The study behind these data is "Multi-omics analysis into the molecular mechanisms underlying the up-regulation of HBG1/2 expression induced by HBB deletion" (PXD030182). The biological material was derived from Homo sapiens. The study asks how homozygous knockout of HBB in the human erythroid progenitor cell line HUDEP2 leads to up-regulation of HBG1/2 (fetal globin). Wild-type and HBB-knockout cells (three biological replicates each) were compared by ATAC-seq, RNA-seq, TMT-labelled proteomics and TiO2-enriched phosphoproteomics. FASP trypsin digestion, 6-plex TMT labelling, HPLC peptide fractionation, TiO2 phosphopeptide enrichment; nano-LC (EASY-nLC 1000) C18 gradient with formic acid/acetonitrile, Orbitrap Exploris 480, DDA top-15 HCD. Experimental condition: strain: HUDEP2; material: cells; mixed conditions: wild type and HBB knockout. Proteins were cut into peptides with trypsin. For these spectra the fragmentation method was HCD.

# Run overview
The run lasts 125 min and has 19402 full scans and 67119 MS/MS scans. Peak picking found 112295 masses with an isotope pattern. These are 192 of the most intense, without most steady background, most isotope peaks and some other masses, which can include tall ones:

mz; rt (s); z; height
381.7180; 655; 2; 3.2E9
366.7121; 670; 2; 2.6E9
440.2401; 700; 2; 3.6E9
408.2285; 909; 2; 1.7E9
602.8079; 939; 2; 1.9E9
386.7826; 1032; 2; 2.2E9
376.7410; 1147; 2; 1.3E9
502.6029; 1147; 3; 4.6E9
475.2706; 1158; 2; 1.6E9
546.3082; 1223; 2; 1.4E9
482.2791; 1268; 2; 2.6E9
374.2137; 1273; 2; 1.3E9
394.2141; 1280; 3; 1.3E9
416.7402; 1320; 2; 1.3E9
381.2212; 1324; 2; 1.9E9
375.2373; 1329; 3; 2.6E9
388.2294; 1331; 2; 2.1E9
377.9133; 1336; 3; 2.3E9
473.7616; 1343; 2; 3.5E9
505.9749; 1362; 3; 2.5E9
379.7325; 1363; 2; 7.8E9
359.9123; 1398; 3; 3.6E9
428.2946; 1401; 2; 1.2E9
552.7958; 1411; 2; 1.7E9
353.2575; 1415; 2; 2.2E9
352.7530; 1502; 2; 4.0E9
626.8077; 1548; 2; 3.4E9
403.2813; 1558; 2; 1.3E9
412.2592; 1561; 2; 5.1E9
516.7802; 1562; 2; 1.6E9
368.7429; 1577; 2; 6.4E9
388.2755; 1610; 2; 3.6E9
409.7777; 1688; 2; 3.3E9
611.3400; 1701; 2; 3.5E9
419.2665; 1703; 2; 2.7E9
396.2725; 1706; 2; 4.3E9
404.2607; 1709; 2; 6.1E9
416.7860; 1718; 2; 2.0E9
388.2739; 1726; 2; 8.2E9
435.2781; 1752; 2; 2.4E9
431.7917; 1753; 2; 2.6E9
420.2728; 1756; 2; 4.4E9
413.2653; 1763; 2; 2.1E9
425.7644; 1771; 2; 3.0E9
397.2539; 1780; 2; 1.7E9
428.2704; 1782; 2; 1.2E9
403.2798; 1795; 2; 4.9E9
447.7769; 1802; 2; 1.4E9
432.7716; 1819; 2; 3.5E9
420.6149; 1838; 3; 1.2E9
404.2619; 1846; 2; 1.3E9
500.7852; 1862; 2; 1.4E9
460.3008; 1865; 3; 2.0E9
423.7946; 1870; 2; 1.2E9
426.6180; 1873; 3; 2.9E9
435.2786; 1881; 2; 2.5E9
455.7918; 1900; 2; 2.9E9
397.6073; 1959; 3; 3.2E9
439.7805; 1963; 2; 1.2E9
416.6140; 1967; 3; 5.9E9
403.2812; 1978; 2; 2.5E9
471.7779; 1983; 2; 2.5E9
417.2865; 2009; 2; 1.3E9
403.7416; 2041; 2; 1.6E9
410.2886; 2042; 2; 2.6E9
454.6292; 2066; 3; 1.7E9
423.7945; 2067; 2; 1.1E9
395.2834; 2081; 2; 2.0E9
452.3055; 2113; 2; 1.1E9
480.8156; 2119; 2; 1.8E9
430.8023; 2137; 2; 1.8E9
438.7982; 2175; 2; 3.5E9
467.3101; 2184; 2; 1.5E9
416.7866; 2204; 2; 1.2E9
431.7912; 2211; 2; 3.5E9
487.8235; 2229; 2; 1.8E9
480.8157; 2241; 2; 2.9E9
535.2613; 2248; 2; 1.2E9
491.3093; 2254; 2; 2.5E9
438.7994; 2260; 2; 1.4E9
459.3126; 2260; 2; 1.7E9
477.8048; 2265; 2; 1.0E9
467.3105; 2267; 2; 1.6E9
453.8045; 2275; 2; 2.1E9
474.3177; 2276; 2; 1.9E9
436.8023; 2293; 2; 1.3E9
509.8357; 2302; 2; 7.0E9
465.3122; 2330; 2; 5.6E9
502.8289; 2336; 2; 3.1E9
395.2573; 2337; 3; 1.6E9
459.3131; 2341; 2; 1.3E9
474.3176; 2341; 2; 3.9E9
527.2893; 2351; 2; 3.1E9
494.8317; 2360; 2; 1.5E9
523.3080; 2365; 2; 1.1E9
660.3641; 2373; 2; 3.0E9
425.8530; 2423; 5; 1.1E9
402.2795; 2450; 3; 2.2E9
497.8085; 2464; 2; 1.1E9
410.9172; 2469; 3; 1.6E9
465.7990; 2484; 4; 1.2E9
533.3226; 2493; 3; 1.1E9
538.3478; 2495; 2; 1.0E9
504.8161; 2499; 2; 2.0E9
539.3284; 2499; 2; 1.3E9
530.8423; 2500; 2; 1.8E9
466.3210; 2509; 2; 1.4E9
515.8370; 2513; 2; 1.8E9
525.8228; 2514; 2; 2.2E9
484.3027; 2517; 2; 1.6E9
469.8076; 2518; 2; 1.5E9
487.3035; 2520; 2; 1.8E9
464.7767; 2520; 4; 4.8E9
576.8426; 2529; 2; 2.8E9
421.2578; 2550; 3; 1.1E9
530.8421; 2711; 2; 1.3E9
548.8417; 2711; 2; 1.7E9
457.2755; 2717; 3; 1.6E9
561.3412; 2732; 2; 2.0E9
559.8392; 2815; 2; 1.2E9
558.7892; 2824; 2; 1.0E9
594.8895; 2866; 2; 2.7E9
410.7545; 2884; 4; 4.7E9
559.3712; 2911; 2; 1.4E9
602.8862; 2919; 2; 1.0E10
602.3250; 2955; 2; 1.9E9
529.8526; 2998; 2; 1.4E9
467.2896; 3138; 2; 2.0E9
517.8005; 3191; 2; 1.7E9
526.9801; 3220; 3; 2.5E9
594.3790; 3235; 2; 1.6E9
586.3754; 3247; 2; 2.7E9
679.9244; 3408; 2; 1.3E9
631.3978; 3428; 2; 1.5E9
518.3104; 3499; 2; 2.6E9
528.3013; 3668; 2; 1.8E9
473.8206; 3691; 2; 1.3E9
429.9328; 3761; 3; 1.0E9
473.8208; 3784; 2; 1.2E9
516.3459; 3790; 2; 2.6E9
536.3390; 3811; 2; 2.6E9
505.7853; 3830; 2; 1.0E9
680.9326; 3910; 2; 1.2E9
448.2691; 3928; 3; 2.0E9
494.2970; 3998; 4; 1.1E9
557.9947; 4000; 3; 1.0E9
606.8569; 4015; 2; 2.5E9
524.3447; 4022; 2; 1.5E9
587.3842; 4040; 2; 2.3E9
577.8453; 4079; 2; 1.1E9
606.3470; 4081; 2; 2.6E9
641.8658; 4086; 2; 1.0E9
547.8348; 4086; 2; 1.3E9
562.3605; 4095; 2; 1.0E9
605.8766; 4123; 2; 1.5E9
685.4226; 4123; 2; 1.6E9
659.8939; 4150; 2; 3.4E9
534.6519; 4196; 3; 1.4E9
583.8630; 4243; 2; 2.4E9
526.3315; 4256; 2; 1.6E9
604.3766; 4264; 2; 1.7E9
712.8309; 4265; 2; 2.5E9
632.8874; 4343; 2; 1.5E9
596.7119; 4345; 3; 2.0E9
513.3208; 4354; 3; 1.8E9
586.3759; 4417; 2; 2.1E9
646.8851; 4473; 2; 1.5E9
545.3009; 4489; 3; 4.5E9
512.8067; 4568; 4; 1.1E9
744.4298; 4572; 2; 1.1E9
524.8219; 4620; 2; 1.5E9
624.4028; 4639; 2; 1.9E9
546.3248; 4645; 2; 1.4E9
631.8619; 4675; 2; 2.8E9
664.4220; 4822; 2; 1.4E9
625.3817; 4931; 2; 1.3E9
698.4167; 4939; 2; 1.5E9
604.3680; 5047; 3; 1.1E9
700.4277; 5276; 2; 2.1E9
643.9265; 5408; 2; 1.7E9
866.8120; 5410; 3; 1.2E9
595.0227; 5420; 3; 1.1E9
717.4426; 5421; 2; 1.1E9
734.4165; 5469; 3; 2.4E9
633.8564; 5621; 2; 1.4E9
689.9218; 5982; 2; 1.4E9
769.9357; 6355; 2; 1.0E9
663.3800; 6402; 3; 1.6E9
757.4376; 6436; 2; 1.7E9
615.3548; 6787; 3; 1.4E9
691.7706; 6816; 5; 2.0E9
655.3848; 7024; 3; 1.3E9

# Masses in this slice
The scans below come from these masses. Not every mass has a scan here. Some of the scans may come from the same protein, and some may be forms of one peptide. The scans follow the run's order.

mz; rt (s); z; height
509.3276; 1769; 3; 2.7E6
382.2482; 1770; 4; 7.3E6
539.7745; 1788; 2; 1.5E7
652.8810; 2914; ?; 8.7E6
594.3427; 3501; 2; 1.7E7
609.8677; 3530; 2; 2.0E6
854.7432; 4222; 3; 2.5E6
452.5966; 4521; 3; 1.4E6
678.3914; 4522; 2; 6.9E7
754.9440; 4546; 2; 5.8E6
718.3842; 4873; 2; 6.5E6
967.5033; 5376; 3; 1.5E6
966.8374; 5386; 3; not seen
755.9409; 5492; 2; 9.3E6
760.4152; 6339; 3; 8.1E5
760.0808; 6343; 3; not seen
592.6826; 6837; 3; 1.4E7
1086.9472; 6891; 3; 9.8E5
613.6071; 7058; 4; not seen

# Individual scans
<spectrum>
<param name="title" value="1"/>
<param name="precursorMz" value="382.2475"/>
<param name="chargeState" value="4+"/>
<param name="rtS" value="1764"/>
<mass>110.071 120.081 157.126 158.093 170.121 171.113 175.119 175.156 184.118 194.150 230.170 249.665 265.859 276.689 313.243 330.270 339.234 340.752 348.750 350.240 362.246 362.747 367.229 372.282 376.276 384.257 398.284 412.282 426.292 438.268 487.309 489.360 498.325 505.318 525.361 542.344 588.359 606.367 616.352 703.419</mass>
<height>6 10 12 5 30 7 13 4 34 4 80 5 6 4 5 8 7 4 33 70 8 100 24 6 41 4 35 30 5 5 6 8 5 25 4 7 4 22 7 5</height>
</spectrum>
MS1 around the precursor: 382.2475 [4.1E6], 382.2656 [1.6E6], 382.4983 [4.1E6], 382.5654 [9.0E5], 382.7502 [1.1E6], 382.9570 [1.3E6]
Annotation: y1 (376.28) | y2 (505.32) | y3 (606.37) | y4 (703.42) | b1 (367.23) | b1++ (184.12) | b2++ (362.75) | b3++ (412.28) | y2-H2O (487.31) | y3-H2O (588.36) | a1 (339.23) | imm(H) (110.07) | whole tag (230.17)
Likeliest peptide: (+229.16)-HK(+229.16)VPTEK(+229.16)
Assignment confidence: 99%

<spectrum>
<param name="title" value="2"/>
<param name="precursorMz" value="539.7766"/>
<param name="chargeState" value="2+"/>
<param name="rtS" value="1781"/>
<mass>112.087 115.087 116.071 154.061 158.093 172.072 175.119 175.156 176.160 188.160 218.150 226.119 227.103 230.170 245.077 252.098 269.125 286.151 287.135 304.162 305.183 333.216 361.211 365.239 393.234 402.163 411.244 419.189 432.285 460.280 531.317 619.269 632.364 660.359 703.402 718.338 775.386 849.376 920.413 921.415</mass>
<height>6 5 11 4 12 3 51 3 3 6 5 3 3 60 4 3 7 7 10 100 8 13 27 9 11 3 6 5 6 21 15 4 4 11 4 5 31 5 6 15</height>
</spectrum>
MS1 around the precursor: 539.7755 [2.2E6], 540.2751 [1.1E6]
Annotation: y1 (175.12) | y2 (304.16) | y3 (419.19) | y5 (619.27) | y6 (718.34) | b1 (361.21) | b2 (460.28) | b3 (531.32) | b4 (660.36) | b5 (775.39) | y1-NH3 (158.09) | y2-H2O (286.15) | y2-NH3 (287.14) | y3-NH3 (402.16) | a1 (333.22) | a2 (432.29) | a4 (632.36) | ED internal (245.08) | imm(R-NH3) (112.09) | whole tag (230.17)
Likeliest peptide: (+229.16)-MVAEDER
Assignment confidence: 99%

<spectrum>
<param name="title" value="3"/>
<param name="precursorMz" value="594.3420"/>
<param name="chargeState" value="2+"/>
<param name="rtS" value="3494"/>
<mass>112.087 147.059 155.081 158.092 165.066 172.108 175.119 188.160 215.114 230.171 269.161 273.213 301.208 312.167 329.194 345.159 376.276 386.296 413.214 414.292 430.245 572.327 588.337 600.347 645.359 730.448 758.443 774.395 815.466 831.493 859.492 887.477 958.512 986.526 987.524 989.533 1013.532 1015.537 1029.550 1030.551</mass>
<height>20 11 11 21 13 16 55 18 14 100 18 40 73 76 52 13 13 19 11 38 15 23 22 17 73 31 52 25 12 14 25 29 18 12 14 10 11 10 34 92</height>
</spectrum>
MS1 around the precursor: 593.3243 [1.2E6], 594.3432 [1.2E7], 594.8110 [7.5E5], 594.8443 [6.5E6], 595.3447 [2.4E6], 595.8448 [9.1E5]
Annotation: y1 (175.12) | y3 (329.19) | y4 (430.25) | y6 (600.35) | y7 (774.40) | y8 (887.48) | b1 (301.21) | b2 (414.29) | b3 (588.34) | b4 (645.36) | b5 (758.44) | b6 (859.49) | y1-NH3 (158.09) | y2-NH3 (215.11) | y3-NH3 (312.17) | y4-NH3 (413.21) | a1 (273.21) | a2 (386.30) | a5 (730.45) | a6 (831.49) | PG internal (155.08) | IC[+71.0371]G internal (345.16) | imm(R-NH3) (112.09) | whole tag (230.17)
Likeliest peptide: [+229.1629]-AIC[+71.0371]GLTPGR
Assignment confidence: 90%

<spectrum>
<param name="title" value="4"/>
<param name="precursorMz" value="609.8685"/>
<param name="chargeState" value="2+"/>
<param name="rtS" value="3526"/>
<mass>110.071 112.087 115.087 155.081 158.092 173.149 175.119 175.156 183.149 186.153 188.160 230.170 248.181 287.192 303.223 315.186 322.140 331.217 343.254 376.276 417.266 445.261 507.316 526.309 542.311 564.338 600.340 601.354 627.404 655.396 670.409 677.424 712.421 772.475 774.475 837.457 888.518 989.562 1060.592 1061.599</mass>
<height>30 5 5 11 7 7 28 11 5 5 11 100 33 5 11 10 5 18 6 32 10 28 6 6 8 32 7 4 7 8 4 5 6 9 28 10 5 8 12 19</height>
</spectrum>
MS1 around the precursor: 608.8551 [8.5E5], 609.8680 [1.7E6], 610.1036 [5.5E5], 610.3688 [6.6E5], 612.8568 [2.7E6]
Annotation: y1 (376.28) | y2 (507.32) | y3 (564.34) | y4 (677.42) | y5 (774.48) | y6 (888.52) | b1 (331.22) | b2 (445.26) | b3 (542.31) | b4 (655.40) | b5 (712.42) | a1 (303.22) | a2 (417.27) | a4 (627.40) | parent-NH3++ (601.35) | whole tag (230.17)
Likeliest peptide: (+229.16)-TNPIGMK(+229.16)
Assignment confidence: 99%

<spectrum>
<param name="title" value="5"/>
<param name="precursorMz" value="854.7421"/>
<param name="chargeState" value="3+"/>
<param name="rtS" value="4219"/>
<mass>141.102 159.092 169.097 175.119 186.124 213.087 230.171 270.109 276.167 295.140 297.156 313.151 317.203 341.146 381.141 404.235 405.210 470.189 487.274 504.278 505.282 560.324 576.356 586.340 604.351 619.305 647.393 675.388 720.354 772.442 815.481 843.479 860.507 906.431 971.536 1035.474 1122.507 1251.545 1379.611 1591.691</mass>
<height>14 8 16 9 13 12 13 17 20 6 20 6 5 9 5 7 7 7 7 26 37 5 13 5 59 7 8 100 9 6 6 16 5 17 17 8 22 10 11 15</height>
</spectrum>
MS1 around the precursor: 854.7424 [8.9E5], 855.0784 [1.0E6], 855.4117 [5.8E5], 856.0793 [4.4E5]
Annotation: y1 (175.12) | y2 (276.17) | y3 (405.21) | y4 (504.28) | y5 (619.31) | y6 (720.35) | y7 (906.43) | y8 (1035.47) | y9 (1122.51) | y10 (1251.55) | y12 (1379.61) | y14 (1591.69) | b1 (317.20) | b2 (404.24) | b3 (505.28) | b4 (604.35) | b5 (675.39) | b6 (772.44) | b7 (843.48) | b8 (971.54) | b3-H2O (487.27) | b4-H2O (586.34) | a4 (576.36) | a5 (647.39) | a7 (815.48) | AP-CO internal (141.10) | AP internal (169.10) | PD internal (213.09) | PDG internal (270.11) | PAQ internal (297.16) | QPD internal (341.15) | PDGAE internal (470.19) | imm(W) (159.09) | whole tag (230.17)
Likeliest peptide: (+229.16)-SSTVAPAQPDGAESEWTDVETR
Assignment confidence: 99%

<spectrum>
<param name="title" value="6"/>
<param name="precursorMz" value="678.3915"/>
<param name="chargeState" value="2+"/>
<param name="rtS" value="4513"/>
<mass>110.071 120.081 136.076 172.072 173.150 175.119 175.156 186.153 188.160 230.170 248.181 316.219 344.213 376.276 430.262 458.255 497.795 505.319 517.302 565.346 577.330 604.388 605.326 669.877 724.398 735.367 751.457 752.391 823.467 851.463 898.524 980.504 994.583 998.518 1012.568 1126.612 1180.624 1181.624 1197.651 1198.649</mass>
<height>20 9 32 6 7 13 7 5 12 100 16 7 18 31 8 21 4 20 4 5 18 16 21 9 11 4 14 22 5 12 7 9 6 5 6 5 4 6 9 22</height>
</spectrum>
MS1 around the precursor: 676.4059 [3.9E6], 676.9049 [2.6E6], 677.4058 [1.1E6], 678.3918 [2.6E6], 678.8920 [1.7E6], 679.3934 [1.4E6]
Annotation: y1 (376.28) | y2 (505.32) | y3 (604.39) | y4 (751.46) | y5 (898.52) | y6 (1012.57) | b1 (344.21) | b2 (458.26) | b3 (605.33) | b4 (752.39) | b5 (851.46) | b6 (980.50) | b4-NH3 (735.37) | a1 (316.22) | a2 (430.26) | a3 (577.33) | a4 (724.40) | a5 (823.47) | parent-NH3++ (669.88) | imm(F) (120.08) | whole tag (230.17)
Likeliest peptide: (+229.16)-NNFFVEK(+229.16)
Assignment confidence: 99%

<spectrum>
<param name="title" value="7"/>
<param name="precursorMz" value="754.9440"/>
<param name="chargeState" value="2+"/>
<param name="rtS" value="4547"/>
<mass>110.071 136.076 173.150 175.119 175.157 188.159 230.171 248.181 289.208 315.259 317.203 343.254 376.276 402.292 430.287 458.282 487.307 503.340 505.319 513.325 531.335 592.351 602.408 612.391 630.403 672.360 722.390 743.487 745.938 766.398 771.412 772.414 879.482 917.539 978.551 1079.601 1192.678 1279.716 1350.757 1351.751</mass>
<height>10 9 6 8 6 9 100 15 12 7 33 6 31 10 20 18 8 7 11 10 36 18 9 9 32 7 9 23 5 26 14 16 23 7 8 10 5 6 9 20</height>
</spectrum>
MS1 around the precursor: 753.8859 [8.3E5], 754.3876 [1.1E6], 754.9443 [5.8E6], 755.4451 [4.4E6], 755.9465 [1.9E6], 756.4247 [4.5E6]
Annotation: y1 (376.28) | y2 (505.32) | y3 (592.35) | y4 (766.40) | y5 (879.48) | y6 (978.55) | y7 (1079.60) | y8 (1192.68) | b1 (317.20) | b2 (430.29) | b3 (531.34) | b4 (630.40) | b5 (743.49) | b6 (917.54) | y2-H2O (487.31) | b3-H2O (513.33) | b4-H2O (612.39) | a1 (289.21) | a2 (402.29) | a3 (503.34) | a4 (602.41) | parent-H2O++ (745.94) | whole tag (230.17)
Likeliest peptide: [+229.1629]-SLTVLC[+71.0371]SEK[+229.1629]
Assignment confidence: 90%

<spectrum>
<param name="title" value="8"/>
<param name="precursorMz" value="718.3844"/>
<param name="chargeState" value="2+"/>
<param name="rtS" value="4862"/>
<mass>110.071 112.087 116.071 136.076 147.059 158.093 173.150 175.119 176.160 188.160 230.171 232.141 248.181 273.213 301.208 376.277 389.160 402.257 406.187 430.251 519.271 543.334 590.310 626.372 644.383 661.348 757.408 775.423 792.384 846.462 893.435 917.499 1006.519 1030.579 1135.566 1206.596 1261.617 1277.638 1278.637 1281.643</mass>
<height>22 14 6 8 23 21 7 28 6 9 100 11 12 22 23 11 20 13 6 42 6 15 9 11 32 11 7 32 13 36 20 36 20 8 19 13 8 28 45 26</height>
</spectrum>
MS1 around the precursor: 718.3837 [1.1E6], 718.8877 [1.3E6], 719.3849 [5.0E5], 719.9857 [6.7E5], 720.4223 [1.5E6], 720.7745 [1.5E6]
Annotation: y1 (175.12) | y2 (232.14) | y3 (406.19) | y4 (519.27) | y5 (590.31) | y6 (661.35) | y7 (792.38) | y8 (893.44) | y9 (1006.52) | y10 (1135.57) | b1 (301.21) | b2 (430.25) | b3 (543.33) | b4 (644.38) | b5 (775.42) | b6 (846.46) | b7 (917.50) | b8 (1030.58) | y1-NH3 (158.09) | y3-NH3 (389.16) | b4-H2O (626.37) | b5-H2O (757.41) | a1 (273.21) | a2 (402.26) | imm(R-NH3) (112.09) | whole tag (230.17)
Likeliest peptide: [+229.1629]-AELTMAALC[+71.0371]GR
Assignment confidence: 90%

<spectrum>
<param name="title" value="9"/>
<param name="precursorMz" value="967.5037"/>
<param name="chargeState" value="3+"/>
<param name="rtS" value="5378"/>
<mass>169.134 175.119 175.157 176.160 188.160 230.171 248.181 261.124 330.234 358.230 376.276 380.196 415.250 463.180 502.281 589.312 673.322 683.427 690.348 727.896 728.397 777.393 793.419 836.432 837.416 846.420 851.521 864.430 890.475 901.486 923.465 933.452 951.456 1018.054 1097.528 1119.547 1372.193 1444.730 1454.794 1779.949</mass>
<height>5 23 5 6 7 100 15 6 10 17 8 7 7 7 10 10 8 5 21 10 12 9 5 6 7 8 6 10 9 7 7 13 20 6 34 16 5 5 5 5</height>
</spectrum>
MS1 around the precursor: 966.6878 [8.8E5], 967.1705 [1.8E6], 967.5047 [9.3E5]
Annotation: y1 (175.12) | y6 (837.42) | y8 (1097.53) | y9 (1454.79) | y9++ (727.90) | y12 (1779.95) | y12++ (890.48) | y15++ (1018.05) | b1 (358.23) | b2 (415.25) | b3 (502.28) | b4 (589.31) | b5 (690.35) | b6 (777.39) | b7 (864.43) | b8 (951.46) | b10 (1119.55) | b13 (1444.73) | b14++ (901.49) | y3-NH3 (463.18) | y5-NH3 (673.32) | b7-H2O (846.42) | b8-H2O (933.45) | a1 (330.23) | a7 (836.43) | a8 (923.47) | PY internal (261.12) | PVEK[+229.1629] internal (683.43) | PAPVEK[+229.1629] internal (851.52) | whole tag (230.17) | y9++ isotope (728.40)
Likeliest peptide: [+229.1629]-QGSSTSSSPAPVEK[+229.1629]PYFPIC[+71.0371]MR picked at isotope +2
Assignment confidence: 90%

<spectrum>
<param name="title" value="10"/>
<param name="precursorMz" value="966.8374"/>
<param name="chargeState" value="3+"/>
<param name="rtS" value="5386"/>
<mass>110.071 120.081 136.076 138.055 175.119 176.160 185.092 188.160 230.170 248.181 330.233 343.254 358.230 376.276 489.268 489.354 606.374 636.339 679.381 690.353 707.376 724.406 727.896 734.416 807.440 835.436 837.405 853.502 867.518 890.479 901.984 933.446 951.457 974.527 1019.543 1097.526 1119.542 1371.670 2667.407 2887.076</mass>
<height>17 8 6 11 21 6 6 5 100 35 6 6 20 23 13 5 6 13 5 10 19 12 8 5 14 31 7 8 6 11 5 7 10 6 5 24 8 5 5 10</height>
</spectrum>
Annotation: y1 (175.12) | y6 (837.41) | y8 (1097.53) | y9++ (727.90) | y12++ (890.48) | y14++ (974.53) | b1 (358.23) | b5 (690.35) | b8 (951.46) | b10 (1119.54) | b8-H2O (933.45) | a1 (330.23) | imm(F) (120.08) | imm(Y) (136.08) | whole tag (230.17)
Likeliest peptide: [+229.1629]-QGSSTSSSPAPVEK[+229.1629]PYFPIC[+71.0371]MR
Assignment confidence: 90%

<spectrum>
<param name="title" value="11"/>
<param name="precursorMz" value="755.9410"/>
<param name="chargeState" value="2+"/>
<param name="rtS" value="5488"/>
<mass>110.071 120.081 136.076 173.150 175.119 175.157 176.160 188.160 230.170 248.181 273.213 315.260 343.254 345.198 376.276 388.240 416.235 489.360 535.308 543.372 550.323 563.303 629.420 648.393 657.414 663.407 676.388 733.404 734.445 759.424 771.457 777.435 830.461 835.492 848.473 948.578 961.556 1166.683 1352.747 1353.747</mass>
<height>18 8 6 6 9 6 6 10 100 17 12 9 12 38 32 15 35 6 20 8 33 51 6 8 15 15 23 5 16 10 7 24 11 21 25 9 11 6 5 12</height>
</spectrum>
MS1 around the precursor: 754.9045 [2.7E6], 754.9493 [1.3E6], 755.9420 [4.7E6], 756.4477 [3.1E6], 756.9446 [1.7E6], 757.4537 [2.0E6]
Annotation: y1 (376.28) | y2 (550.32) | y3 (663.41) | y4 (734.45) | y5 (835.49) | y6 (948.58) | y8 (1166.68) | b1 (345.20) | b2 (416.24) | b3 (563.30) | b4 (676.39) | b5 (777.44) | b6 (848.47) | b7 (961.56) | b5-H2O (759.42) | b6-H2O (830.46) | a2 (388.24) | a3 (535.31) | a4 (648.39) | imm(F) (120.08) | whole tag (230.17)
Likeliest peptide: [+229.1629]-DAFITAIC[+71.0371]K[+229.1629]
Assignment confidence: 90%

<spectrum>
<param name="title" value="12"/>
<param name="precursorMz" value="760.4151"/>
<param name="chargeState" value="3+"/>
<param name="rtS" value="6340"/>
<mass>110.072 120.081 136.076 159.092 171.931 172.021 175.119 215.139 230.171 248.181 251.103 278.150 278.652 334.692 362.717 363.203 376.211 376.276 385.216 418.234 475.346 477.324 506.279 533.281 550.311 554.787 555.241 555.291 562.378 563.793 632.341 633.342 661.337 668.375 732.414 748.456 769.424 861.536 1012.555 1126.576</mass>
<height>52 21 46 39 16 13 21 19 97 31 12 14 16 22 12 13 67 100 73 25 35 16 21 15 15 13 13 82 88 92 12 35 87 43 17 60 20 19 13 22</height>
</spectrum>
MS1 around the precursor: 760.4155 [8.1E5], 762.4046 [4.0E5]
Annotation: y1 (376.28) | y2 (475.35) | y3 (562.38) | y4 (748.46) | y5 (861.54) | b2 (418.23) | b3 (555.29) | b3++ (278.15) | b4 (668.38) | b4++ (334.69) | b5 (769.42) | b5++ (385.22) | b7++ (506.28) | b8 (1126.58) | b8++ (563.79) | b5-H2O++ (376.21) | b8-H2O++ (554.79) | LT internal (215.14) | imm(H) (110.07) | imm(Y) (136.08) | imm(W) (159.09) | whole tag (230.17) | b3++ isotope (278.65)
Likeliest peptide: (+229.16)-MGHLTLEDYQIWSVK(+229.16) picked at isotope +1
Assignment confidence: 98%

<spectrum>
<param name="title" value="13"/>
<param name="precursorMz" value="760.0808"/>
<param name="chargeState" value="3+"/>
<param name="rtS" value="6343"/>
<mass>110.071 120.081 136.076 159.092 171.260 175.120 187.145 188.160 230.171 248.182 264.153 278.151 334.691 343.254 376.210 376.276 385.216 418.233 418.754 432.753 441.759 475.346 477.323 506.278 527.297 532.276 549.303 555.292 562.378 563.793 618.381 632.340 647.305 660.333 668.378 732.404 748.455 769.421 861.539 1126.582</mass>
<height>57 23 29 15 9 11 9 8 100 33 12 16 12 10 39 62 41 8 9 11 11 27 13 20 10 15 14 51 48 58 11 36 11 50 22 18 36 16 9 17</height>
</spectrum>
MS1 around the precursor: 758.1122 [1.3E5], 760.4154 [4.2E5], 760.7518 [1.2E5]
Annotation: y1 (376.28) | y2 (475.35) | y3 (562.38) | y4 (748.46) | y5 (861.54) | b2 (418.23) | b3 (555.29) | b3++ (278.15) | b4 (668.38) | b4++ (334.69) | b5 (769.42) | b5++ (385.22) | b6++ (441.76) | b7++ (506.28) | b8 (1126.58) | b8++ (563.79) | b5-H2O++ (376.21) | b6-H2O++ (432.75) | a3 (527.30) | imm(H) (110.07) | imm(Y) (136.08) | imm(W) (159.09) | whole tag (230.17)
Likeliest peptide: (+229.16)-MGHLTLEDYQIWSVK(+229.16)
Assignment confidence: 99%

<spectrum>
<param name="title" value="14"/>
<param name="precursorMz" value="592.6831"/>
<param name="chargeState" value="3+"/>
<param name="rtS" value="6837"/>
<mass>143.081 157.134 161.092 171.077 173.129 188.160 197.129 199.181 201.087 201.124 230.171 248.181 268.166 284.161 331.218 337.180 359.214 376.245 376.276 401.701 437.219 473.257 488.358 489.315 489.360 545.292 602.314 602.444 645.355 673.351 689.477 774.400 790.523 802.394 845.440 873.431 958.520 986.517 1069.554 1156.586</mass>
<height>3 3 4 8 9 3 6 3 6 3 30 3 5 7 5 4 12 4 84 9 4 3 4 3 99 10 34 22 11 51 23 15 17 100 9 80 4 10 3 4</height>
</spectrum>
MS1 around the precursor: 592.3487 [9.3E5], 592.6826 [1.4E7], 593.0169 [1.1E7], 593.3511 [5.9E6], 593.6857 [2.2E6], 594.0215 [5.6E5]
Annotation: y1 (376.28) | y2 (489.36) | y3 (602.44) | y4 (689.48) | y5 (790.52) | b1 (359.21) | b2 (545.29) | b3 (602.31) | b4 (673.35) | b5 (802.39) | b6 (873.43) | b7 (986.52) | b8-H2O (1069.55) | b9-H2O (1156.59) | a1 (331.22) | a4 (645.36) | a5 (774.40) | a6 (845.44) | a7 (958.52) | SL-CO internal (173.13) | AE internal (201.09) | SL internal (201.12) | whole tag (230.17)
Likeliest peptide: (+229.16)-EWGAEALTSLIK(+229.16)
Assignment confidence: 99%

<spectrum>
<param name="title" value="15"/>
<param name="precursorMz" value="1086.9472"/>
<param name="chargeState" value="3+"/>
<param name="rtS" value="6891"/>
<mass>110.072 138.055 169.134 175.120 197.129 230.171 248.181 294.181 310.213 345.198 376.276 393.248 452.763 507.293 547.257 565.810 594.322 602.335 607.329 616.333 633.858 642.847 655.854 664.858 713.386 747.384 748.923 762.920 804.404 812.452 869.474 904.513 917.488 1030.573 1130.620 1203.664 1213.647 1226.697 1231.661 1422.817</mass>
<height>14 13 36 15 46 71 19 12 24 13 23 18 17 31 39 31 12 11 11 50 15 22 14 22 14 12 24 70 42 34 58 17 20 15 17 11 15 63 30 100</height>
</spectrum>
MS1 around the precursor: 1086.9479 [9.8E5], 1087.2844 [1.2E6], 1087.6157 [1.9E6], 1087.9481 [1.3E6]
Annotation: y1 (175.12) | y7 (747.38) | y8 (804.40) | y9 (917.49) | y10 (1030.57) | y12 (1226.70) | y14 (1422.82) | b1 (345.20) | b3 (547.26) | b4 (904.51) | b4++ (452.76) | b6 (1130.62) | b6++ (565.81) | b7 (1231.66) | b7++ (616.33) | b8++ (664.86) | b9++ (713.39) | b10++ (762.92) | b11++ (812.45) | b12++ (869.47) | b7-H2O (1213.65) | b7-H2O++ (607.33) | b8-H2O++ (655.85) | a7 (1203.66) | PV-CO internal (169.13) | PV internal (197.13) | PPV internal (294.18) | PVL internal (310.21) | PPVV internal (393.25) | PPVVN internal (507.29) | whole tag (230.17)
Likeliest peptide: (+229.16)-DSDK(+229.16)PETPPVVNVPVPVLIGPISGMSR
Assignment confidence: 99%

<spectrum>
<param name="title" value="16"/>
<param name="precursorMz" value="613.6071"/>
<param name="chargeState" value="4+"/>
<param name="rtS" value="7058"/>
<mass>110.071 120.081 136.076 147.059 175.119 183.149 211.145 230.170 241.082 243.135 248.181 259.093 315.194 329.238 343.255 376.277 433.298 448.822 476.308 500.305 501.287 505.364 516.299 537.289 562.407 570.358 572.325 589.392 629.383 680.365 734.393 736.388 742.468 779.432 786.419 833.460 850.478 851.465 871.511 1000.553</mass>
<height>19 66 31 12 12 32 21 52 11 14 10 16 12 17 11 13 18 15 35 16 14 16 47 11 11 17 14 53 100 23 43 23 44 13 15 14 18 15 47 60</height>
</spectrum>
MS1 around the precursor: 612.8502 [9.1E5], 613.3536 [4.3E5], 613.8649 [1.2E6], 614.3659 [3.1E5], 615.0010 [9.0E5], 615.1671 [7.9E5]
Annotation: y1 (376.28) | y2 (433.30) | y3 (570.36) | b4 (734.39) | b5 (833.46) | imm(H) (110.07) | imm(F) (120.08) | whole tag (230.17)
Likeliest peptide: (+229.16)-ELFDVVANPLVNDLIHGK(+229.16)
Assignment confidence: 90%

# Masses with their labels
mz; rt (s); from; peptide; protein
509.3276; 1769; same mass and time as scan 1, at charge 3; (+229.16)-HK(+229.16)VPTEK(+229.16); USP32
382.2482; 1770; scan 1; (+229.16)-HK(+229.16)VPTEK(+229.16); USP32
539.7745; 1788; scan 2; (+229.16)-MVAEDER; MON2
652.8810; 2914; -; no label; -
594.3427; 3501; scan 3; [+229.1629]-AIC[+71.0371]GLTPGR; KIF23
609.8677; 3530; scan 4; (+229.16)-TNPIGMK(+229.16); USP32 (or a close relative)
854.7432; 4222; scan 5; (+229.16)-SSTVAPAQPDGAESEWTDVETR; KIF23
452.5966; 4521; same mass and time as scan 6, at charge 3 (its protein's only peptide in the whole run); (+229.16)-NNFFVEK(+229.16); USP39 (rests on one peptide)
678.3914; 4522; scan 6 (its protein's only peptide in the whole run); (+229.16)-NNFFVEK(+229.16); USP39 (rests on one peptide)
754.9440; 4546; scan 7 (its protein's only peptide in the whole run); [+229.1629]-SLTVLC[+71.0371]SEK[+229.1629]; EIF3J (rests on one peptide)
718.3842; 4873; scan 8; [+229.1629]-AELTMAALC[+71.0371]GR; MON2
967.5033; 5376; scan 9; [+229.1629]-QGSSTSSSPAPVEK[+229.1629]PYFPIC[+71.0371]MR picked at isotope +2; MON2
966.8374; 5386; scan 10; [+229.1629]-QGSSTSSSPAPVEK[+229.1629]PYFPIC[+71.0371]MR; MON2
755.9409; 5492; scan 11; [+229.1629]-DAFITAIC[+71.0371]K[+229.1629]; MON2
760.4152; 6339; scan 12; (+229.16)-MGHLTLEDYQIWSVK(+229.16) picked at isotope +1; USP32
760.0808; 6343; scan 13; (+229.16)-MGHLTLEDYQIWSVK(+229.16); USP32
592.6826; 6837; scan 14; (+229.16)-EWGAEALTSLIK(+229.16); MON2
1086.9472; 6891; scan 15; (+229.16)-DSDK(+229.16)PETPPVVNVPVPVLIGPISGMSR; MON2
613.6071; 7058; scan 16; (+229.16)-ELFDVVANPLVNDLIHGK(+229.16); KIF23

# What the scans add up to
- Scans 1, 4, 12 and 13: 3 peptides of Ubiquitin carboxyl-terminal hydrolase 32 (USP32, Q8NFA0). These scans cover residues 331-345, 725-731 and 774-780 of its 1604 residues. 1 of the peptides could also come from a close relative.
- Scans 2, 8, 9, 10, 11, 14 and 15: 6 peptides of Protein MON2 homolog (MON2, Q7Z3U7). These scans cover residues 180-186, 291-312, 584-594, 602-610, 833-844 and 1181-1207 of its 1717 residues.
- Scans 3, 5 and 16: 3 peptides of Kinesin-like protein KIF23 (KIF23, Q02241). These scans cover residues 87-104, 445-453 and 911-932 of its 960 residues.